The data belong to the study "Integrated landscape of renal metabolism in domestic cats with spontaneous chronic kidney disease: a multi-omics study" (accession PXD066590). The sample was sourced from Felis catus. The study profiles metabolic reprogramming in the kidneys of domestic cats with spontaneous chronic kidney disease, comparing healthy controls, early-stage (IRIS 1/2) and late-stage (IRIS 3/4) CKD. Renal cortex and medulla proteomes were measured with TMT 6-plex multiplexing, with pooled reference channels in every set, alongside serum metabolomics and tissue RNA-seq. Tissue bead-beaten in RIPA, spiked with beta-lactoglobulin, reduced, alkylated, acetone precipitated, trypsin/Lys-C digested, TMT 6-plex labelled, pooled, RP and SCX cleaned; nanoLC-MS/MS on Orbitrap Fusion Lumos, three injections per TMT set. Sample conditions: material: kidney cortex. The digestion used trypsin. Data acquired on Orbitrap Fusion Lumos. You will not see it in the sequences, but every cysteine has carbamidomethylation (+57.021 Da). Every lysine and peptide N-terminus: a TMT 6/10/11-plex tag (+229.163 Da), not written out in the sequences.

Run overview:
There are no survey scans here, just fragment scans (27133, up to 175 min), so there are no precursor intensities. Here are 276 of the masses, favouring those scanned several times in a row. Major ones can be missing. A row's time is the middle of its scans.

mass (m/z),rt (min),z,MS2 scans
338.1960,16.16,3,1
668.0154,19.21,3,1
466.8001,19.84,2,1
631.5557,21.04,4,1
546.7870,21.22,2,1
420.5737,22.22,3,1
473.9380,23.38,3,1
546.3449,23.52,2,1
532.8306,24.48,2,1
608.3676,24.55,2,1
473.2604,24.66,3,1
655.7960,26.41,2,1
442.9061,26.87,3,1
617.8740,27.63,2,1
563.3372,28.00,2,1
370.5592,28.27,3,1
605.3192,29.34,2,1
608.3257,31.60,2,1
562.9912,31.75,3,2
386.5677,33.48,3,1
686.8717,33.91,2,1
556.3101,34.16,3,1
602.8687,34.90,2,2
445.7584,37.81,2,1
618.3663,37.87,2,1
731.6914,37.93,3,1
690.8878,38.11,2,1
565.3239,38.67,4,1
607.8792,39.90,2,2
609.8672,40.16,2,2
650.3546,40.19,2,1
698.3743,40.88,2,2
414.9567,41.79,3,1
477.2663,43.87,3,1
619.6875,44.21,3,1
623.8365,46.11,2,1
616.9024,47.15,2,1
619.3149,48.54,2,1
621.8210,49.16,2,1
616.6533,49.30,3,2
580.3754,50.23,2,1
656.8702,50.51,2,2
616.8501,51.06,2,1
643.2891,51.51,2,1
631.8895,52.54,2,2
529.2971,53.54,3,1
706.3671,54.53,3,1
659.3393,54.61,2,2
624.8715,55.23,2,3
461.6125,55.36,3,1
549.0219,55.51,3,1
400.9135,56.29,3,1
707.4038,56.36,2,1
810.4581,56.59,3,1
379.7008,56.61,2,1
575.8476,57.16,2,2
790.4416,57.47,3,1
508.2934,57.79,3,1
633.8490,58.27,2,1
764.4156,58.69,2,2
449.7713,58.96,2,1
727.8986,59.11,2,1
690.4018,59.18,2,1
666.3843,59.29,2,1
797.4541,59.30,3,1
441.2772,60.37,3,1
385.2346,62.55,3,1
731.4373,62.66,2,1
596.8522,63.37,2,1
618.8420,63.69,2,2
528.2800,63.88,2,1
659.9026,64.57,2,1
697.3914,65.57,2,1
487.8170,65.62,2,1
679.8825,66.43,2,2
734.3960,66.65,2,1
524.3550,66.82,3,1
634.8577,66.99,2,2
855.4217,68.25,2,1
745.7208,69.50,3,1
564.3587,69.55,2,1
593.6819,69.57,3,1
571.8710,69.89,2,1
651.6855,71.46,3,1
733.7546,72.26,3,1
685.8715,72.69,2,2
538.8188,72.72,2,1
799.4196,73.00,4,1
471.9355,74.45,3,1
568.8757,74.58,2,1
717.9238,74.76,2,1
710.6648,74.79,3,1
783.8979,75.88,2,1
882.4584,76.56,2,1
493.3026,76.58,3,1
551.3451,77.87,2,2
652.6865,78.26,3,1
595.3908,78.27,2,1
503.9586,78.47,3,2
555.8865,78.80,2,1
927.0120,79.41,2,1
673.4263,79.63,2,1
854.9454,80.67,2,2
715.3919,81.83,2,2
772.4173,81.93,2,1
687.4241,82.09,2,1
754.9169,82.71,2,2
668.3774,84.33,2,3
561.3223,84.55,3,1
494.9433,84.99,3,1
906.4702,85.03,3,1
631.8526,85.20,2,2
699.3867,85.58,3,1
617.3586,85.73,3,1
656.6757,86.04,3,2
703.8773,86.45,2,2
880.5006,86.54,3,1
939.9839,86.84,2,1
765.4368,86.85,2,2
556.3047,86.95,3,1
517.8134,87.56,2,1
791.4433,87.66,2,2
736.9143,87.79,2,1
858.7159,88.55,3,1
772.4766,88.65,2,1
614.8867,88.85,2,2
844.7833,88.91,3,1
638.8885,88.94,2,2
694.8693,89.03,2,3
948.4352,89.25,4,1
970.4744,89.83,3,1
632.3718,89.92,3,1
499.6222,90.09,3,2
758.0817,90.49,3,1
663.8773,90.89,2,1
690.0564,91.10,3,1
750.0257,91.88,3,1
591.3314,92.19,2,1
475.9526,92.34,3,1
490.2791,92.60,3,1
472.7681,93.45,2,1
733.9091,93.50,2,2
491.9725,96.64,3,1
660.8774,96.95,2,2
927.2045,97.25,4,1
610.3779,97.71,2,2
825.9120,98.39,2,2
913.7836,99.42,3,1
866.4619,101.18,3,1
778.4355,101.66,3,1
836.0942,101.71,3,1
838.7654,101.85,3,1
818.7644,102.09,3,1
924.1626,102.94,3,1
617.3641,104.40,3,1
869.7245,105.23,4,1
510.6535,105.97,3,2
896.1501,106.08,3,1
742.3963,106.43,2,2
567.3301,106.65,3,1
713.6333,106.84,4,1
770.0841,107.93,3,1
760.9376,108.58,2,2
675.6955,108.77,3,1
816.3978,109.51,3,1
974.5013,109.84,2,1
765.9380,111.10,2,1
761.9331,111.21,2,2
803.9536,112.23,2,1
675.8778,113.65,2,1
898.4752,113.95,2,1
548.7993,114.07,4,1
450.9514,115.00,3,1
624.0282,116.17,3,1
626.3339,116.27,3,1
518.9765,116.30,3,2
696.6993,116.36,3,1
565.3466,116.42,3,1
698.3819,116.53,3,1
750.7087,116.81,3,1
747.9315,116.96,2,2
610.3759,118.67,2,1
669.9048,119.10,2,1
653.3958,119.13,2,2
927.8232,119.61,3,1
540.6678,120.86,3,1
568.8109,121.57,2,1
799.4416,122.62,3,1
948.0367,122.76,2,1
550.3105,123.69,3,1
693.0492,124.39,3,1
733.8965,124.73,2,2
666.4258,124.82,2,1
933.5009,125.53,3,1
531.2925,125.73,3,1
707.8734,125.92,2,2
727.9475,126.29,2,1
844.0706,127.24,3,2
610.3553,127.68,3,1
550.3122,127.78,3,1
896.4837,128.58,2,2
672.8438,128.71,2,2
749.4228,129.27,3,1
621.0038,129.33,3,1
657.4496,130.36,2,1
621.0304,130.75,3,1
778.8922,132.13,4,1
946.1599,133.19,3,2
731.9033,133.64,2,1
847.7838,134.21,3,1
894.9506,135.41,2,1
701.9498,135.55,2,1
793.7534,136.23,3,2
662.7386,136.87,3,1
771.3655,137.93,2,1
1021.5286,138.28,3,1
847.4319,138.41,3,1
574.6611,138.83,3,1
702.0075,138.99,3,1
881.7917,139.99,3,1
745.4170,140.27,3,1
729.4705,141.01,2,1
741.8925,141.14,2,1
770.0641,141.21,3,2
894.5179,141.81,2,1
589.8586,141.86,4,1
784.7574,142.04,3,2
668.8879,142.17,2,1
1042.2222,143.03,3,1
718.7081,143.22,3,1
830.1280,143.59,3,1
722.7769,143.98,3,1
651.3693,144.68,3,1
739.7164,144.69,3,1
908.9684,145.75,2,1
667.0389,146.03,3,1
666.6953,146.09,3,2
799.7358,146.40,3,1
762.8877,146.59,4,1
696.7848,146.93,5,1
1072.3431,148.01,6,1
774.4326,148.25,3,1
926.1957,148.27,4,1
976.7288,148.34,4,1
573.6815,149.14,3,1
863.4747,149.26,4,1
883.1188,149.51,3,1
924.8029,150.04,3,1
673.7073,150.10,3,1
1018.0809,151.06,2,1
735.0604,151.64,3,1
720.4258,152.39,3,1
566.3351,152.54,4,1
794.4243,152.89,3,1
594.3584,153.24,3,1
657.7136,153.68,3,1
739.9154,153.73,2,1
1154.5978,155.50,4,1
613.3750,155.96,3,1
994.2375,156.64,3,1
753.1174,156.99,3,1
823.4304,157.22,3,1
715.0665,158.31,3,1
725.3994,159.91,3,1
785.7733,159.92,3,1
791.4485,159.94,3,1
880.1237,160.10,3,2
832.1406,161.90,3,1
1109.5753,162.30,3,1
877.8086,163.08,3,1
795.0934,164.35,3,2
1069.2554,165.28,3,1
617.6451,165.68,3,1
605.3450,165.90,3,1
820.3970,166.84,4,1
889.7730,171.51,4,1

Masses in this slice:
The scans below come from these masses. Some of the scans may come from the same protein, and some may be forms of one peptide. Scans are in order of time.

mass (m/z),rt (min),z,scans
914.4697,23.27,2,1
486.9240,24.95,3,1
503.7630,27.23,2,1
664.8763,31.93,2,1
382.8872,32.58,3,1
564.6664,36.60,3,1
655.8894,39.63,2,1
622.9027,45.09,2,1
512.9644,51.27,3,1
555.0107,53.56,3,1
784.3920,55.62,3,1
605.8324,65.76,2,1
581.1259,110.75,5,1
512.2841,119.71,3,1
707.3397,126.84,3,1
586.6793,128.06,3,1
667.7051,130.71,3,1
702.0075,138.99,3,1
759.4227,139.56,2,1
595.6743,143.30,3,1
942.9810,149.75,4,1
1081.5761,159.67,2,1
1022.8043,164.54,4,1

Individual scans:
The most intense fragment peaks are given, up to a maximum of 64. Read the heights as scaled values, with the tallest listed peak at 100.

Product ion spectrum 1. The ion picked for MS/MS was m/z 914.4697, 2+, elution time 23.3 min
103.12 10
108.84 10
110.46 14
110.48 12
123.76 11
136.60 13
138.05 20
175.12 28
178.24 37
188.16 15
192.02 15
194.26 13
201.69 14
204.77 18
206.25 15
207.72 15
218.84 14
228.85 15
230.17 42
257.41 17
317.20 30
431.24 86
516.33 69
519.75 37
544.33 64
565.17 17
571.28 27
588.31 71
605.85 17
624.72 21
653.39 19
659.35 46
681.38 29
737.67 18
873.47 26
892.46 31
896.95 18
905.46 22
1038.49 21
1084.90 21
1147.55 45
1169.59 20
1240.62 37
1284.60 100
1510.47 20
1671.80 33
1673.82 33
Plausible peptides:
- SNIHCNTIAPTAGSR	99%
Source protein: Ketoreductase domain-containing protein (HSD17B4, A0ABI7YHU8)
Ions assigned: 175.12 (y1), 230.17 (intact tag), 317.20 (b1), 431.24 (b2), 516.33 (a3), 519.75 (b7-H2O 2+), 544.33 (b3), 571.28 (y6-NH3), 588.31 (y6), 653.39 (a4), 659.35 (y7), 681.38 (b4), 873.47 (y9), 905.46 (precursor-H2O 2+), 1038.49 (b7-H2O), 1147.55 (y11), 1169.59 (b8), 1240.62 (b9), 1284.60 (y12)

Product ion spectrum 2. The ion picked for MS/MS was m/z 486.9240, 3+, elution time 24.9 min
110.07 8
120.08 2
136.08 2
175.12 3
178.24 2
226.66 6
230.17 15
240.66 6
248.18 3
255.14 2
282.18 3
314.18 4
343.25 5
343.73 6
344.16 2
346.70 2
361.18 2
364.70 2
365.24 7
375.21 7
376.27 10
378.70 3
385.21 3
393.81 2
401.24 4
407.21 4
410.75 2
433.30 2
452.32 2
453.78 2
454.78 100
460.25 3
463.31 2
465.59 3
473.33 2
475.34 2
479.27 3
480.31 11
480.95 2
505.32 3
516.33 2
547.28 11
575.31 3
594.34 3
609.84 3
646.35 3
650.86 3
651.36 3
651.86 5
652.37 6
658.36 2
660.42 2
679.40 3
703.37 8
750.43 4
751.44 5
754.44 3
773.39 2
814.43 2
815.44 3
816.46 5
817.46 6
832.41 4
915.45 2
Plausible peptides:
- LHM(ox)EGVSVGER	99%
Source protein: Tetratricopeptide repeat protein 38 (TTC38, A0ABI8A2M0)
Ions assigned: 110.07 (imm H), 175.12 (y1), 230.17 (intact tag), 240.66 (b2 2+), 314.18 (b3 2+), 343.25 (b1), 344.16 (y3-NH3), 361.18 (y3), 378.70 (b4 2+), 407.21 (b5 2+), 452.32 (a2), 460.25 (y4), 465.59 (precursor-CH4SO 3+), 480.31 (b2), 547.28 (y5), 646.35 (y6), 703.37 (y7), 832.41 (y8), 915.45 (y9-CH4SO)

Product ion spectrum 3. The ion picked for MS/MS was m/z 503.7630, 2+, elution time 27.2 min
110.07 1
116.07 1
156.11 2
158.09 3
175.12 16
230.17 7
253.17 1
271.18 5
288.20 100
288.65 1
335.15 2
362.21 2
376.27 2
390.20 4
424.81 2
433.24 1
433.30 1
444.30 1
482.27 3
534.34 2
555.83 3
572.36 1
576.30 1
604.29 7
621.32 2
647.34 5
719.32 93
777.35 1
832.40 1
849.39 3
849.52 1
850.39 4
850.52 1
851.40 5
Plausible peptides:
- GAMDDLR	95%
Source protein: Dynein axonemal heavy chain 10 (DNAH10, A0ABI7ZE81)
Ions assigned: 158.09 (y1-NH3), 175.12 (y1), 230.17 (intact tag), 271.18 (y2-NH3), 288.20 (y2), 576.30 (a4), 604.29 (b4), 719.32 (b5), 832.40 (b6)

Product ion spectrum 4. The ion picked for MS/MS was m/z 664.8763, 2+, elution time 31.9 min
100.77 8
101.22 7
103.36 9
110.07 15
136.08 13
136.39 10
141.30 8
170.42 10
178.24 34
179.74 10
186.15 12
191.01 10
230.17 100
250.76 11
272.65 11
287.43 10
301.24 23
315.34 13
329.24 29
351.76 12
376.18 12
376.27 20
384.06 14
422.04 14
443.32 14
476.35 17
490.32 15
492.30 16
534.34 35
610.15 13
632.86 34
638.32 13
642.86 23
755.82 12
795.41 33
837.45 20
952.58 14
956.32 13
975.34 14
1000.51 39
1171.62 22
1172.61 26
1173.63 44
Plausible peptides:
- VYSTDTGK	99%
Source protein: LPS responsive beige-like anchor protein (LRBA, A0ABI7YHW0)
Ions assigned: 136.08 (imm Y), 230.17 (intact tag), 301.24 (a1), 329.24 (b1), 376.27 (y1), 492.30 (b2), 534.34 (y3), 795.41 (b5), 837.45 (y6), 1000.51 (y7)

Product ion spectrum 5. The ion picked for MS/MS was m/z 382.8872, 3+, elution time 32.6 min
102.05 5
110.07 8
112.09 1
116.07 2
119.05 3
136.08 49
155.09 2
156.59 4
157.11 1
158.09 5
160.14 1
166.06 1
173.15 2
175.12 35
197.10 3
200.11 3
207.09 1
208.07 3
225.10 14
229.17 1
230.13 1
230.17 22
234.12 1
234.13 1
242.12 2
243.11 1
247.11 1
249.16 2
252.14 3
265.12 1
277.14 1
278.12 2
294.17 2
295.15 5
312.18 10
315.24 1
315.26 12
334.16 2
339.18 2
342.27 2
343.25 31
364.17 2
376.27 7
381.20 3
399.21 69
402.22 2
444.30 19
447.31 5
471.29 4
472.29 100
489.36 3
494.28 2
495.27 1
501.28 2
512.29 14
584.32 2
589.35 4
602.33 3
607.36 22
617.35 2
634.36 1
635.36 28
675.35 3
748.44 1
Plausible peptides:
- LEYISHR	99%
Source protein: Endoribonuclease LACTB2 (LACTB2, A0ABI7W6Y1)
Ions assigned: 102.05 (imm E), 110.07 (imm H), 112.09 (imm R-NH3), 136.08 (imm Y), 156.59 (y2 2+), 157.11 (y1-H2O), 158.09 (y1-NH3), 175.12 (y1), 197.10 (internal SH-CO), 200.11 (y3 2+), 207.09 (internal SH-H2O), 225.10 (internal SH), 230.17 (intact tag), 294.17 (y2-H2O), 295.15 (y2-NH3), 312.18 (y2), 315.26 (a1), 343.25 (b1), 381.20 (y3-H2O), 399.21 (y3), 444.30 (a2), 472.29 (b2), 494.28 (y4-H2O), 495.27 (y4-NH3), 512.29 (y4), 607.36 (a3), 617.35 (b3-H2O), 635.36 (b3), 675.35 (y5), 748.44 (b4)

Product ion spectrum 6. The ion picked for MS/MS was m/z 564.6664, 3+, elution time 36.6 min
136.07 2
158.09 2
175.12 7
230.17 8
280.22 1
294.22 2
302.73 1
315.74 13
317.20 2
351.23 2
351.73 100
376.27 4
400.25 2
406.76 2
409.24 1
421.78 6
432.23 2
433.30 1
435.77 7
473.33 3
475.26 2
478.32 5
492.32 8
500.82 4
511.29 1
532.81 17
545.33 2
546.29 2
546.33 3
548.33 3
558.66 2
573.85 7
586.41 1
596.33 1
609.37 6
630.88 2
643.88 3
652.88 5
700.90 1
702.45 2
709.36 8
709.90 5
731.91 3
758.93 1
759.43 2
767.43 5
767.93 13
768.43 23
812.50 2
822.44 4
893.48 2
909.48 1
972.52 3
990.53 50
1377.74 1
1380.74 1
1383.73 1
Plausible peptides:
- KDPALYASNVR	99%
Source protein: Lysophosphatidylcholine acyltransferase 1 (LPCAT1, A0ABI7VPJ7)
Ions assigned: 136.07 (imm Y), 158.09 (y1-NH3), 175.12 (y1), 230.17 (intact tag), 294.22 (b1 2+), 351.73 (b2 2+), 400.25 (b3 2+), 435.77 (b4 2+), 475.26 (y4), 492.32 (b5 2+), 546.29 (y5), 558.66 (precursor-H2O 3+), 573.85 (b6 2+), 609.37 (b7 2+), 643.88 (b8-H2O 2+), 652.88 (b8 2+), 700.90 (b9-H2O 2+), 702.45 (b2), 709.36 (y6), 709.90 (b9 2+), 759.43 (b10 2+), 822.44 (y7), 893.48 (y8), 972.52 (y9-H2O), 990.53 (y9)

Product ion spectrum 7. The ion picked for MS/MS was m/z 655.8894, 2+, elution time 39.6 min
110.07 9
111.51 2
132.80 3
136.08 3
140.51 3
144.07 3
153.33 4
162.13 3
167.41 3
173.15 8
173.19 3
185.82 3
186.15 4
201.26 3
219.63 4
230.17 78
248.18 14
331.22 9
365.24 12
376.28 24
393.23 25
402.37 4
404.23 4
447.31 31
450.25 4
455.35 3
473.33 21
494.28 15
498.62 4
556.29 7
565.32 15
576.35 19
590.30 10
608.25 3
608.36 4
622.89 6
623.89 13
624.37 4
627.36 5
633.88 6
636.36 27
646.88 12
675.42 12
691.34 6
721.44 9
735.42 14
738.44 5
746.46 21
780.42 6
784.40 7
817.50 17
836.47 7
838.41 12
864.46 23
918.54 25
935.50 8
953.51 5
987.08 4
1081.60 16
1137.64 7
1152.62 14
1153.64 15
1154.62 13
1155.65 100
Plausible peptides:
- YGSLDVAK	85%
- YENVTVK	10%
Ions assigned (top candidate): 136.08 (imm Y), 230.17 (intact tag), 365.24 (a1), 376.28 (y1), 393.23 (b1), 447.31 (y2), 450.25 (b2), 646.88 (precursor-H2O 2+), 836.47 (a6), 864.46 (b6), 918.54 (y7), 935.50 (b7)

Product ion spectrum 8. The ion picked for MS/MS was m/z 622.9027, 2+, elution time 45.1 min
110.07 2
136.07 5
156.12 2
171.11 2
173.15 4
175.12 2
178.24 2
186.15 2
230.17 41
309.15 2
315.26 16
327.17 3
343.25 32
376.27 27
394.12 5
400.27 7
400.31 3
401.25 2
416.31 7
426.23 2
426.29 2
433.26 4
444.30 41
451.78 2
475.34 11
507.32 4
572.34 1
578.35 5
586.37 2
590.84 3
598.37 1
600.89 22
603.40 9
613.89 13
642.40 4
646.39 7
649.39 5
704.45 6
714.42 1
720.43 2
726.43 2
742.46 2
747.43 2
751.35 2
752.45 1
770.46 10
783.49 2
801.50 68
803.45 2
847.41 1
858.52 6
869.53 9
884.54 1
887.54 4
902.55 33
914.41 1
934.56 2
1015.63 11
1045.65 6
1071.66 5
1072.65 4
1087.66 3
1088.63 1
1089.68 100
Plausible peptides:
- LTPTQVK	99%
Source protein: Phosphatidylethanolamine-binding protein 1 (PEBP1, A0ABI7Z938)
Ions assigned: 230.17 (intact tag), 309.15 (internal PTQ-H2O), 315.26 (a1), 327.17 (internal PTQ), 343.25 (b1), 376.27 (y1), 401.25 (y5 2+), 416.31 (a2), 426.23 (internal PTQV), 426.29 (b2-H2O), 444.30 (b2), 451.78 (y6 2+), 475.34 (y2), 586.37 (y3-NH3), 603.40 (y3), 613.89 (precursor-H2O 2+), 642.40 (b4), 704.45 (y4), 742.46 (a5), 752.45 (b5-H2O), 770.46 (b5), 783.49 (y5-H2O), 801.50 (y5), 869.53 (b6), 884.54 (y6-H2O), 902.55 (y6)

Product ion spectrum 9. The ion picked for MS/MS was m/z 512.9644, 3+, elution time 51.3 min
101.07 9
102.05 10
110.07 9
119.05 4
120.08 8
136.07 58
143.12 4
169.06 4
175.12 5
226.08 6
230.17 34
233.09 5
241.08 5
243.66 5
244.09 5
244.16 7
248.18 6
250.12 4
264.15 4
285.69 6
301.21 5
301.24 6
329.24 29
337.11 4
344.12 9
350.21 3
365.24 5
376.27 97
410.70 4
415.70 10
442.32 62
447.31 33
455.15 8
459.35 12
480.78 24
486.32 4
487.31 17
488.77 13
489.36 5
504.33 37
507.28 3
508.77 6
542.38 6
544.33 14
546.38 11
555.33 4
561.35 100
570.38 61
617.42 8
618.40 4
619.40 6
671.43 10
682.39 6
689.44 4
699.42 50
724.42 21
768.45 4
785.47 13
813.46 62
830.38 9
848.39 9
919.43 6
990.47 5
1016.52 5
Plausible peptides:
- VLQENYGQK	99%
Source protein: Farnesyl pyrophosphate synthase (FDPS, A0ABI7WY04)
Ions assigned: 101.07 (imm Q), 102.05 (imm E), 136.07 (imm Y), 226.08 (internal EN-H2O), 230.17 (intact tag), 244.09 (internal EN), 244.16 (y2-NH3 2+), 301.24 (a1), 329.24 (b1), 376.27 (y1), 442.32 (b2), 486.32 (y2-H2O), 487.31 (y2-NH3), 504.33 (y2), 507.28 (precursor-NH3 3+), 542.38 (a3), 544.33 (y3-NH3), 561.35 (y3), 570.38 (b3), 671.43 (a4), 682.39 (b4-NH3), 699.42 (b4), 724.42 (y4), 785.47 (a5), 813.46 (b5), 1016.52 (b7-NH3)

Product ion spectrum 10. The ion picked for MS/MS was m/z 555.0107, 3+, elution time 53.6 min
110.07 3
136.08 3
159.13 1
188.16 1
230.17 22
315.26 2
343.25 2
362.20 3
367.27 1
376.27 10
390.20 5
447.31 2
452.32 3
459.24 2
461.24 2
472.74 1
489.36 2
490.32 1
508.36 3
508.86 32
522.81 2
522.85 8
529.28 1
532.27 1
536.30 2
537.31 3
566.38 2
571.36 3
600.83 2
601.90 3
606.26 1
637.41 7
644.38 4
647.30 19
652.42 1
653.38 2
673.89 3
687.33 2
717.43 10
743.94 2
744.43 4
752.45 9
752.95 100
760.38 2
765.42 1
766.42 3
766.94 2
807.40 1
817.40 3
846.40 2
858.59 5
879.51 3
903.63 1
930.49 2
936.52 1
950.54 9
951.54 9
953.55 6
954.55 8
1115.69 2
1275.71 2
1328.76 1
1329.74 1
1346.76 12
Plausible peptides:
- CAADLGLKK	99%
Source protein: Histidine triad nucleotide binding protein 1 (HINT1, A0ABI7YBX7)
Ions assigned: 230.17 (intact tag), 362.20 (a1), 367.27 (y2 2+), 376.27 (y1), 390.20 (b1), 452.32 (y4 2+), 461.24 (b2), 508.86 (y5 2+), 532.27 (b3), 566.38 (y6 2+), 601.90 (y7 2+), 637.41 (y8 2+), 644.38 (b8 2+), 647.30 (b4), 760.38 (b5), 817.40 (b6), 903.63 (y4), 930.49 (b7)

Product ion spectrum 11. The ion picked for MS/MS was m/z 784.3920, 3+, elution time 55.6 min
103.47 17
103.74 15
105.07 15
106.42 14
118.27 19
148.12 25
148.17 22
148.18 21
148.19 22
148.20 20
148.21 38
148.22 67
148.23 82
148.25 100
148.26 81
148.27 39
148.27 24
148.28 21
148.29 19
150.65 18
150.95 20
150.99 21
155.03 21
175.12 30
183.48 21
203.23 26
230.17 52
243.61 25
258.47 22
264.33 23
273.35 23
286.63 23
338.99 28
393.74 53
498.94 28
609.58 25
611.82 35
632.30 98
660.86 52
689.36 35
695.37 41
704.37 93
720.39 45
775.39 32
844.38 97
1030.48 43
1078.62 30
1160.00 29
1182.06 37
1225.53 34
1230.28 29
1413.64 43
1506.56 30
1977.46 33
Plausible peptides:
- ALRTDYN(deam)ASVSVPDSSGPER	25%
- ALRTDYNASVSVPDSSGPER via the M+1 peak	10%
- something else	65%
Source protein: Heterogeneous nuclear ribonucleoprotein K (HNRNPK, A0ABI7WK84), if the peptide is right
Ions assigned (top candidate): 175.12 (y1), 230.17 (intact tag), 393.74 (b5 2+), 632.30 (y6), 844.38 (y8), 1030.48 (y10)

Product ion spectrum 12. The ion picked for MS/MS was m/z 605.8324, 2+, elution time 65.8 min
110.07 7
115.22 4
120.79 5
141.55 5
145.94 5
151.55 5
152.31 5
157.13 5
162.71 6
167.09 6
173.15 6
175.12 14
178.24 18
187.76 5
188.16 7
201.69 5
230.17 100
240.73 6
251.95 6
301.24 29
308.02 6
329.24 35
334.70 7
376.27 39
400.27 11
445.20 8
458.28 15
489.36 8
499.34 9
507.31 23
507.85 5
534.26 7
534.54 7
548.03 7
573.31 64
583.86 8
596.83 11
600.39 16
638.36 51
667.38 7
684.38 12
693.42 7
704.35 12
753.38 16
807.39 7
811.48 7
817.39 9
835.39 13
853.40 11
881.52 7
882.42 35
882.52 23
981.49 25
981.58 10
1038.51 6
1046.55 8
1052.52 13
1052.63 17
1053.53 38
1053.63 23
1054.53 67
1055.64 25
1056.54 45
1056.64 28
Plausible peptides: unknown

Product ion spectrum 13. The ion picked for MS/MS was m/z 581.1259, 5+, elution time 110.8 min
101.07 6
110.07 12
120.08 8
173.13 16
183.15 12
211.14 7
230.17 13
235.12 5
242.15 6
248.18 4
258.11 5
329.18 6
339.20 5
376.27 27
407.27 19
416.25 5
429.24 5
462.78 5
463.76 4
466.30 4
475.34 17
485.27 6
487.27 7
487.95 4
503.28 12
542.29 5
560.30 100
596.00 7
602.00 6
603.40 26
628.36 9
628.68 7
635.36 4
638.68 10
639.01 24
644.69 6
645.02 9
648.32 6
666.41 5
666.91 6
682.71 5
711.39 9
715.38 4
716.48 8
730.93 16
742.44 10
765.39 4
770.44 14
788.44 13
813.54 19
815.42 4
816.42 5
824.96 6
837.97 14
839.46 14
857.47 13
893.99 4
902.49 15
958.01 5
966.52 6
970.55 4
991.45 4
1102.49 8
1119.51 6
Plausible peptides:
- WSGPLSLQEVDERPQHPLQVK	99%
Source protein: Phosphatidylethanolamine-binding protein 1 (PEBP1, A0ABI7Z938)
Ions assigned: 101.07 (imm Q), 110.07 (imm H), 183.15 (internal PL-CO), 211.14 (internal PL), 230.17 (intact tag), 235.12 (internal HP), 242.15 (internal LQ), 258.11 (internal QE), 329.18 (internal SLQ), 339.20 (internal PLQ), 376.27 (y1), 407.27 (y5 2+), 416.25 (b1), 475.34 (y2), 485.27 (b2-H2O), 503.28 (b2), 542.29 (b3-H2O), 560.30 (b3), 602.00 (y13 3+), 603.40 (y3), 644.69 (y14 3+), 645.02 (y14 3+ isotope), 666.41 (y9 2+), 666.91 (y9 2+ isotope), 711.39 (y16 3+), 716.48 (y4), 730.93 (y10 2+), 742.44 (a5), 770.44 (b5), 788.44 (y11 2+), 813.54 (y5), 837.97 (y12 2+), 839.46 (b6-H2O), 857.47 (b6), 893.99 (y13-NH3 2+), 902.49 (y13 2+), 958.01 (y14-NH3 2+), 966.52 (y14 2+), 970.55 (b7)

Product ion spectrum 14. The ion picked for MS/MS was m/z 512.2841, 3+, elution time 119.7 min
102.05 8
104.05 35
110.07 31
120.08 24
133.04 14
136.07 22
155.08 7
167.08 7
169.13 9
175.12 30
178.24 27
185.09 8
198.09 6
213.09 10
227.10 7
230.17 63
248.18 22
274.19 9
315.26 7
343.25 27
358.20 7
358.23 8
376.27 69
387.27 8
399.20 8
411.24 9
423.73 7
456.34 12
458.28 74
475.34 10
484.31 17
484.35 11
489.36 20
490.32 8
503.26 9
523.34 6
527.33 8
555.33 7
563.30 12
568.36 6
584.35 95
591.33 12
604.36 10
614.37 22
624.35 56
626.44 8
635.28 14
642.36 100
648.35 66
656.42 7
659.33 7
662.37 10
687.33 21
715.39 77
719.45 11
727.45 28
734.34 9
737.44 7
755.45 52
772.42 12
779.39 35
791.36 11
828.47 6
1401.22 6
Plausible peptides:
- IDPSIMGGM(ox)IVR via the M+1 peak	99%
Source protein: ATP synthase peripheral stalk subunit OSCP, mitochondrial (ATP5PO, A0ABI7YNG7)
Ions assigned: 104.05 (imm M), 175.12 (y1), 230.17 (intact tag), 274.19 (y2), 315.26 (a1), 343.25 (b1), 387.27 (y3), 458.28 (b2), 527.33 (y5-CH4SO), 555.33 (b3), 584.35 (y6-CH4SO), 591.33 (y5), 614.37 (a4), 624.35 (b4-H2O), 642.36 (b4), 648.35 (y6), 715.39 (y7-CH4SO), 727.45 (a5), 737.44 (b5-H2O), 755.45 (b5), 779.39 (y7), 828.47 (y8-CH4SO)

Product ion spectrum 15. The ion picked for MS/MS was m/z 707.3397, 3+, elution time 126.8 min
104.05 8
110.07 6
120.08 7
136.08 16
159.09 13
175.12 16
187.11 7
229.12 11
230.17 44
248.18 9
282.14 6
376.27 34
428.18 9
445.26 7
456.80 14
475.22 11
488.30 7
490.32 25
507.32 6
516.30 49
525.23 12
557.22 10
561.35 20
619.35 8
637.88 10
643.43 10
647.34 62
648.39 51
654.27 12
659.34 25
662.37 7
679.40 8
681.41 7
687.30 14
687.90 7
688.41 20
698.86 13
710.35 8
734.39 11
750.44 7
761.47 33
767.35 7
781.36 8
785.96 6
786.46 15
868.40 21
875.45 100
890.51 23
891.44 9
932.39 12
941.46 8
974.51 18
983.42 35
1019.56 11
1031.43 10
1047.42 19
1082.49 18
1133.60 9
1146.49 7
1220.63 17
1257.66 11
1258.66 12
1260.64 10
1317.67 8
Plausible peptides:
- ASGAMLDVVDSCSM(ox)LYR	99%
Source protein: Tetratricopeptide repeat protein 38 (TTC38, A0ABI8A2M0)
Ions assigned: 104.05 (imm M), 136.08 (imm Y), 175.12 (y1), 230.17 (intact tag), 445.26 (b3), 488.30 (a4), 516.30 (b4), 619.35 (a5), 647.34 (b5), 781.36 (y6-CH4SO), 868.40 (y7-CH4SO), 875.45 (b7), 932.39 (y7), 974.51 (b8), 983.42 (y8-CH4SO), 1047.42 (y8), 1082.49 (y9-CH4SO), 1146.49 (y9)

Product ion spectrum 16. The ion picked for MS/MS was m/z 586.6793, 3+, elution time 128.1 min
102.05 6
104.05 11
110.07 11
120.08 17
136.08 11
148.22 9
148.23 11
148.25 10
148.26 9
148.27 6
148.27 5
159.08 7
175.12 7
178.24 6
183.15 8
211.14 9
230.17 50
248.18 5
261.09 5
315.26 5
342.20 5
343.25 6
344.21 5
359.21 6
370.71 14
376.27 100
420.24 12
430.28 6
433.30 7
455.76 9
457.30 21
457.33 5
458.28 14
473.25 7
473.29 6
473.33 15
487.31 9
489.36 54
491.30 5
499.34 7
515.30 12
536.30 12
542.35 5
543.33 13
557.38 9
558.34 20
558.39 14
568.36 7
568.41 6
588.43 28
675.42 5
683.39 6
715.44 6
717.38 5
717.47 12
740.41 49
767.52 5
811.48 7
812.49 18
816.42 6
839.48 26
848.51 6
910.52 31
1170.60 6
Plausible peptides:
- NLPEGVAMEVIK	99%
Source protein: Small ribosomal subunit protein uS10m (MRPS10, A0ABI7Z000)
Ions assigned: 102.05 (imm E), 104.05 (imm M), 183.15 (internal LP-CO), 211.14 (internal LP), 230.17 (intact tag), 261.09 (internal ME), 342.20 (internal EVI), 344.21 (b1), 376.27 (y1), 457.30 (b2), 489.36 (y2), 588.43 (y3), 683.39 (b4), 717.47 (y4), 740.41 (b5), 811.48 (a6), 839.48 (b6), 848.51 (y5), 910.52 (b7), 1170.60 (b9)

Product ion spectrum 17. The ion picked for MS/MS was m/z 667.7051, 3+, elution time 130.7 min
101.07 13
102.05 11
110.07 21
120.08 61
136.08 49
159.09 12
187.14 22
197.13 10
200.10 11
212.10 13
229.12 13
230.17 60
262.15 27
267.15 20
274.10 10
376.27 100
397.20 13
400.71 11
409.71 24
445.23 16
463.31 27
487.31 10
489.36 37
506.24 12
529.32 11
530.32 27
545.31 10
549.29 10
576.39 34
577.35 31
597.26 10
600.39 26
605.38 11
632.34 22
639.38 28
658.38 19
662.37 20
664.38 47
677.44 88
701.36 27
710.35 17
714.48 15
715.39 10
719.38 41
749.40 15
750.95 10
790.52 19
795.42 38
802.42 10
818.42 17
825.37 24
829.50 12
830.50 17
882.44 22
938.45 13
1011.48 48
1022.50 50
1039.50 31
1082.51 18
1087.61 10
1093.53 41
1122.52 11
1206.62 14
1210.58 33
Plausible peptides:
- DSISSYEAQITSLK via the M+1 peak	99%
Source protein: Rab GTPase-binding effector protein 2 (RABEP2, A0ABI7Z842)
Ions assigned: 101.07 (imm Q), 102.05 (imm E), 136.08 (imm Y), 230.17 (intact tag), 376.27 (y1), 489.36 (y2), 545.31 (b3), 576.39 (y3), 632.34 (b4), 677.44 (y4), 701.36 (b5-H2O), 719.38 (b5), 790.52 (y5), 882.44 (b6), 1011.48 (b7), 1082.51 (b8), 1210.58 (b9)

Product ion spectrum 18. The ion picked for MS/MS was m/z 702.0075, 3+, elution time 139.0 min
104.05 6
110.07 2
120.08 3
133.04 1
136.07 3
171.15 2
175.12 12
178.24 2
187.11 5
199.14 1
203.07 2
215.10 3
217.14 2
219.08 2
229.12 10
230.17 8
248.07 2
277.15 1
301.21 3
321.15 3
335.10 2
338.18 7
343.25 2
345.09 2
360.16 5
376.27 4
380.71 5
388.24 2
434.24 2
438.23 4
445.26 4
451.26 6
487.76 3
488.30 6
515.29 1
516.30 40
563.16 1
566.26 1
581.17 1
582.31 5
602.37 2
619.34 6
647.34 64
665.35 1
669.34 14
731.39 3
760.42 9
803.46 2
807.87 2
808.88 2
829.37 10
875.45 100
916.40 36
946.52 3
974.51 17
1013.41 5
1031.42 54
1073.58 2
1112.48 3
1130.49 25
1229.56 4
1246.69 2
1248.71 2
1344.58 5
Against scan 15, the neutral mass is about 16.00 Da lighter. The peaks in common include scan 15's b3, b4, b5, b7, b8 and y1. Moved by the same mass: scan 15's y7 to 916.40, y8 to 1031.42, y9 to 1130.49.
Plausible peptides:
- ASGAMLDVVDSCSMLYR	99%
Source protein: Tetratricopeptide repeat protein 38 (TTC38, A0ABI8A2M0)
Ions assigned: 104.05 (imm M), 133.04 (imm C(cam)), 136.07 (imm Y), 171.15 (internal VV-CO), 175.12 (y1), 187.11 (internal DV-CO), 199.14 (internal VV), 203.07 (internal DS), 215.10 (internal DV), 219.08 (internal SM), 229.12 (internal LD), 230.17 (intact tag), 248.07 (internal SC), 277.15 (internal LY), 301.21 (b1), 321.15 (y2-NH3), 335.10 (internal SCS), 338.18 (y2), 360.16 (internal MLD), 388.24 (b2), 434.24 (y3-NH3), 445.26 (b3), 451.26 (y3), 488.30 (a4), 516.30 (b4), 582.31 (y4), 619.34 (a5), 647.34 (b5), 669.34 (y5), 760.42 (b6), 829.37 (y6), 875.45 (b7), 916.40 (y7), 946.52 (a8), 974.51 (b8), 1013.41 (y8-H2O), 1031.42 (y8), 1073.58 (b9), 1112.48 (y9-H2O), 1130.49 (y9), 1229.56 (y10), 1344.58 (y11)

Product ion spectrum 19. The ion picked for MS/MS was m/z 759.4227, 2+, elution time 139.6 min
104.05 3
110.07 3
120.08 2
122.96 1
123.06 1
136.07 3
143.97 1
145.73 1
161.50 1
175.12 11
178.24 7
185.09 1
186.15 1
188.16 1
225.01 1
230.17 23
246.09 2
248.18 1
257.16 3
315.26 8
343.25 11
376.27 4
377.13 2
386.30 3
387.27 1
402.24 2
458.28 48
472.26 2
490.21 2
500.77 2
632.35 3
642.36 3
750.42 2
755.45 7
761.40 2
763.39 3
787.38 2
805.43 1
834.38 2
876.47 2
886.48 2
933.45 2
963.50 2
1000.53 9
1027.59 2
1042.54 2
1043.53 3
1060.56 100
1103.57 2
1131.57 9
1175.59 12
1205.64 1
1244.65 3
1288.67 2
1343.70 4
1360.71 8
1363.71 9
Plausible peptides:
- IDPSIMGGMIVR	99%
Source protein: ATP synthase peripheral stalk subunit OSCP, mitochondrial (ATP5PO, A0ABI7YNG7)
Ions assigned: 104.05 (imm M), 175.12 (y1), 185.09 (internal PS), 230.17 (intact tag), 246.09 (internal MGG), 257.16 (y2-NH3), 315.26 (a1), 343.25 (b1), 377.13 (internal MGGM), 387.27 (y3), 458.28 (b2), 632.35 (y6), 642.36 (b4), 750.42 (precursor-H2O 2+), 755.45 (b5), 763.39 (y7), 876.47 (y8), 886.48 (b6), 963.50 (y9), 1000.53 (b8), 1042.54 (y10-H2O), 1043.53 (y10-NH3), 1060.56 (y10), 1103.57 (a9), 1131.57 (b9), 1175.59 (y11), 1244.65 (b10)

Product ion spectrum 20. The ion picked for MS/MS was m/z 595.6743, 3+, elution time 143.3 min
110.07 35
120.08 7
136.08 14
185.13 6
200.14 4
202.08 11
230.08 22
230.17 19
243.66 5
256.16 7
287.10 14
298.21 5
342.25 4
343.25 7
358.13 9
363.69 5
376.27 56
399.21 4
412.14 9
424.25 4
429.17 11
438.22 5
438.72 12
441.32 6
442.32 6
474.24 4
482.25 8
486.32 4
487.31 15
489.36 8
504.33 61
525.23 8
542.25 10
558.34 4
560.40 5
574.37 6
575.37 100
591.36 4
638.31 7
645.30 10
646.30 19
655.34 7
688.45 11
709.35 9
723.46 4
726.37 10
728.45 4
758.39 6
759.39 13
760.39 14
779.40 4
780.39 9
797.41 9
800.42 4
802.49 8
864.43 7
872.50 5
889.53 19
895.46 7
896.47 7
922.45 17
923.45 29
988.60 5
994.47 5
Plausible peptides: none found

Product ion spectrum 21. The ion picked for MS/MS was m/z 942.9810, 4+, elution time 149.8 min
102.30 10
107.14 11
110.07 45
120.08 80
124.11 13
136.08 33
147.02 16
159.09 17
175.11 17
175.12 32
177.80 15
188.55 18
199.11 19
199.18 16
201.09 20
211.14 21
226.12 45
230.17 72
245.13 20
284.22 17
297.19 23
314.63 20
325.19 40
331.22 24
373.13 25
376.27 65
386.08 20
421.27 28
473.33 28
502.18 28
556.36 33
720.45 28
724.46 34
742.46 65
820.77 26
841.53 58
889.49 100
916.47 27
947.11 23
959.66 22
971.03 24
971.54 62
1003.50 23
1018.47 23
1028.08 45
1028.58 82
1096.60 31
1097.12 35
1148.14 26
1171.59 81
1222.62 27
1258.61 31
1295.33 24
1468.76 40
Plausible peptides:
- QVVSVVQDEEAGLPFEAGSEPLSPASPDSVTELR	90%
Source protein: PH domain-containing protein (NIBAN2, A0ABI7ZUD5)
Ions assigned: 120.08 (imm F), 175.12 (y1), 230.17 (intact tag), 373.13 (internal QDE), 502.18 (internal QDEE), 556.36 (b3), 724.46 (b5-H2O), 742.46 (b5), 841.53 (b6), 916.47 (y8), 1003.50 (y9), 1171.59 (y11), 1258.61 (y12), 1468.76 (y14)

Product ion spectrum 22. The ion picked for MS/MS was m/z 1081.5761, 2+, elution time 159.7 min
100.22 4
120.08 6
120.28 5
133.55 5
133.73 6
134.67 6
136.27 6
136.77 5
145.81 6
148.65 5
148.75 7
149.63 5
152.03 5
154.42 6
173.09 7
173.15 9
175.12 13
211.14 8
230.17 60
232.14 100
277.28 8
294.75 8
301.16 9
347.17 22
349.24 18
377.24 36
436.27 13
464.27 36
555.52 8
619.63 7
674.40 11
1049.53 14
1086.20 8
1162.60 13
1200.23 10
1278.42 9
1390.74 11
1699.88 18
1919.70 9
Plausible peptides:
- FSPLTCNLINLLAEN(deam)GR	90%
Source protein: ATP synthase peripheral stalk subunit OSCP, mitochondrial (ATP5PO, A0ABI7YNG7)
Ions assigned: 120.08 (imm F), 175.12 (y1), 211.14 (internal PL), 230.17 (intact tag), 232.14 (y2), 347.17 (y3), 349.24 (a1), 377.24 (b1), 436.27 (a2), 464.27 (b2), 674.40 (b4), 1049.53 (b7), 1162.60 (b8)

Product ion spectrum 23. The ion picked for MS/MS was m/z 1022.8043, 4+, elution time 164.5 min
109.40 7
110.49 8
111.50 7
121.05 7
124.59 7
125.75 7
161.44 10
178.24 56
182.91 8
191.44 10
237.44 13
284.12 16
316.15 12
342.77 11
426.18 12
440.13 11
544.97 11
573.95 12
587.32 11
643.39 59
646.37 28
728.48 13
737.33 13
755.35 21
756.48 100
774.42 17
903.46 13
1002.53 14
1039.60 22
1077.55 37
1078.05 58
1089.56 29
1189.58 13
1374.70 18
Plausible peptides:
- SLVNIPADGVTVDPTLLPPACLGALGDLSVEQPVQFR	90%
Source protein: LPS responsive beige-like anchor protein (LRBA, A0ABI7YHW0)
Ions assigned: 284.12 (internal PAD), 316.15 (internal TVD), 426.18 (internal PPAC), 643.39 (b4), 646.37 (y5), 728.48 (a5), 756.48 (b5), 774.42 (y6), 903.46 (y7), 1002.53 (y8), 1039.60 (b8), 1077.55 (y20 2+), 1078.05 (y20 2+ isotope), 1089.56 (y9), 1374.70 (y12)

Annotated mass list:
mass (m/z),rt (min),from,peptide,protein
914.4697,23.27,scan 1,SNIHCNTIAPTAGSR,HSD17B4
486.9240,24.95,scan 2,LHM(ox)EGVSVGER,TTC38
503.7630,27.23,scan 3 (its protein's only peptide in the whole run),GAMDDLR,DNAH10 (rests on one peptide)
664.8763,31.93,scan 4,VYSTDTGK,LRBA
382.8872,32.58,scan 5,LEYISHR,LACTB2
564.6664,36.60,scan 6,KDPALYASNVR,LPCAT1
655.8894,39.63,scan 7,YGSLDVAK,-
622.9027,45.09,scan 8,LTPTQVK,PEBP1
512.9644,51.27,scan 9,VLQENYGQK,FDPS
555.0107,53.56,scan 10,CAADLGLKK,HINT1
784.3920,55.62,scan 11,ALRTDYN(deam)ASVSVPDSSGPER (only a guess),"HNRNPK, if the peptide is right"
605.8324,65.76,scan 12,not assigned,-
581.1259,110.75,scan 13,WSGPLSLQEVDERPQHPLQVK,PEBP1
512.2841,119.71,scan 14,IDPSIMGGM(ox)IVR via the M+1 peak,ATP5PO
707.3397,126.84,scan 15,ASGAMLDVVDSCSM(ox)LYR,TTC38
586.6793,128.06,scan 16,NLPEGVAMEVIK,MRPS10
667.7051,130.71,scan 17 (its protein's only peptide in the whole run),DSISSYEAQITSLK via the M+1 peak,RABEP2 (rests on one peptide)
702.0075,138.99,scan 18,ASGAMLDVVDSCSMLYR,TTC38
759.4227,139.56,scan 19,IDPSIMGGMIVR,ATP5PO
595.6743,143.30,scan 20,not assigned,-
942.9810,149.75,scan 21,QVVSVVQDEEAGLPFEAGSEPLSPASPDSVTELR,NIBAN2
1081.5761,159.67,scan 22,FSPLTCNLINLLAEN(deam)GR,ATP5PO
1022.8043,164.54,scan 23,SLVNIPADGVTVDPTLLPPACLGALGDLSVEQPVQFR,LRBA

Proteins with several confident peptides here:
- Scans 2, 15 and 18: 2 peptides of Tetratricopeptide repeat protein 38 (TTC38, A0ABI8A2M0). These scans cover residues 245-272 of its 429 residues.
- Scans 4 and 23: 2 peptides of LPS responsive beige-like anchor protein (LRBA, A0ABI7YHW0). These scans cover residues 1686-1722 and 2630-2637 of its 2871 residues.
- Scans 8 and 13: 2 peptides of Phosphatidylethanolamine-binding protein 1 (PEBP1, A0ABI7Z938). These scans cover residues 51-71 and 84-90 of its 230 residues.
- Scans 14, 19 and 22: 2 peptides of ATP synthase peripheral stalk subunit OSCP, mitochondrial (ATP5PO, A0ABI7YNG7). These scans cover residues 101-117 and 177-188 of its 214 residues.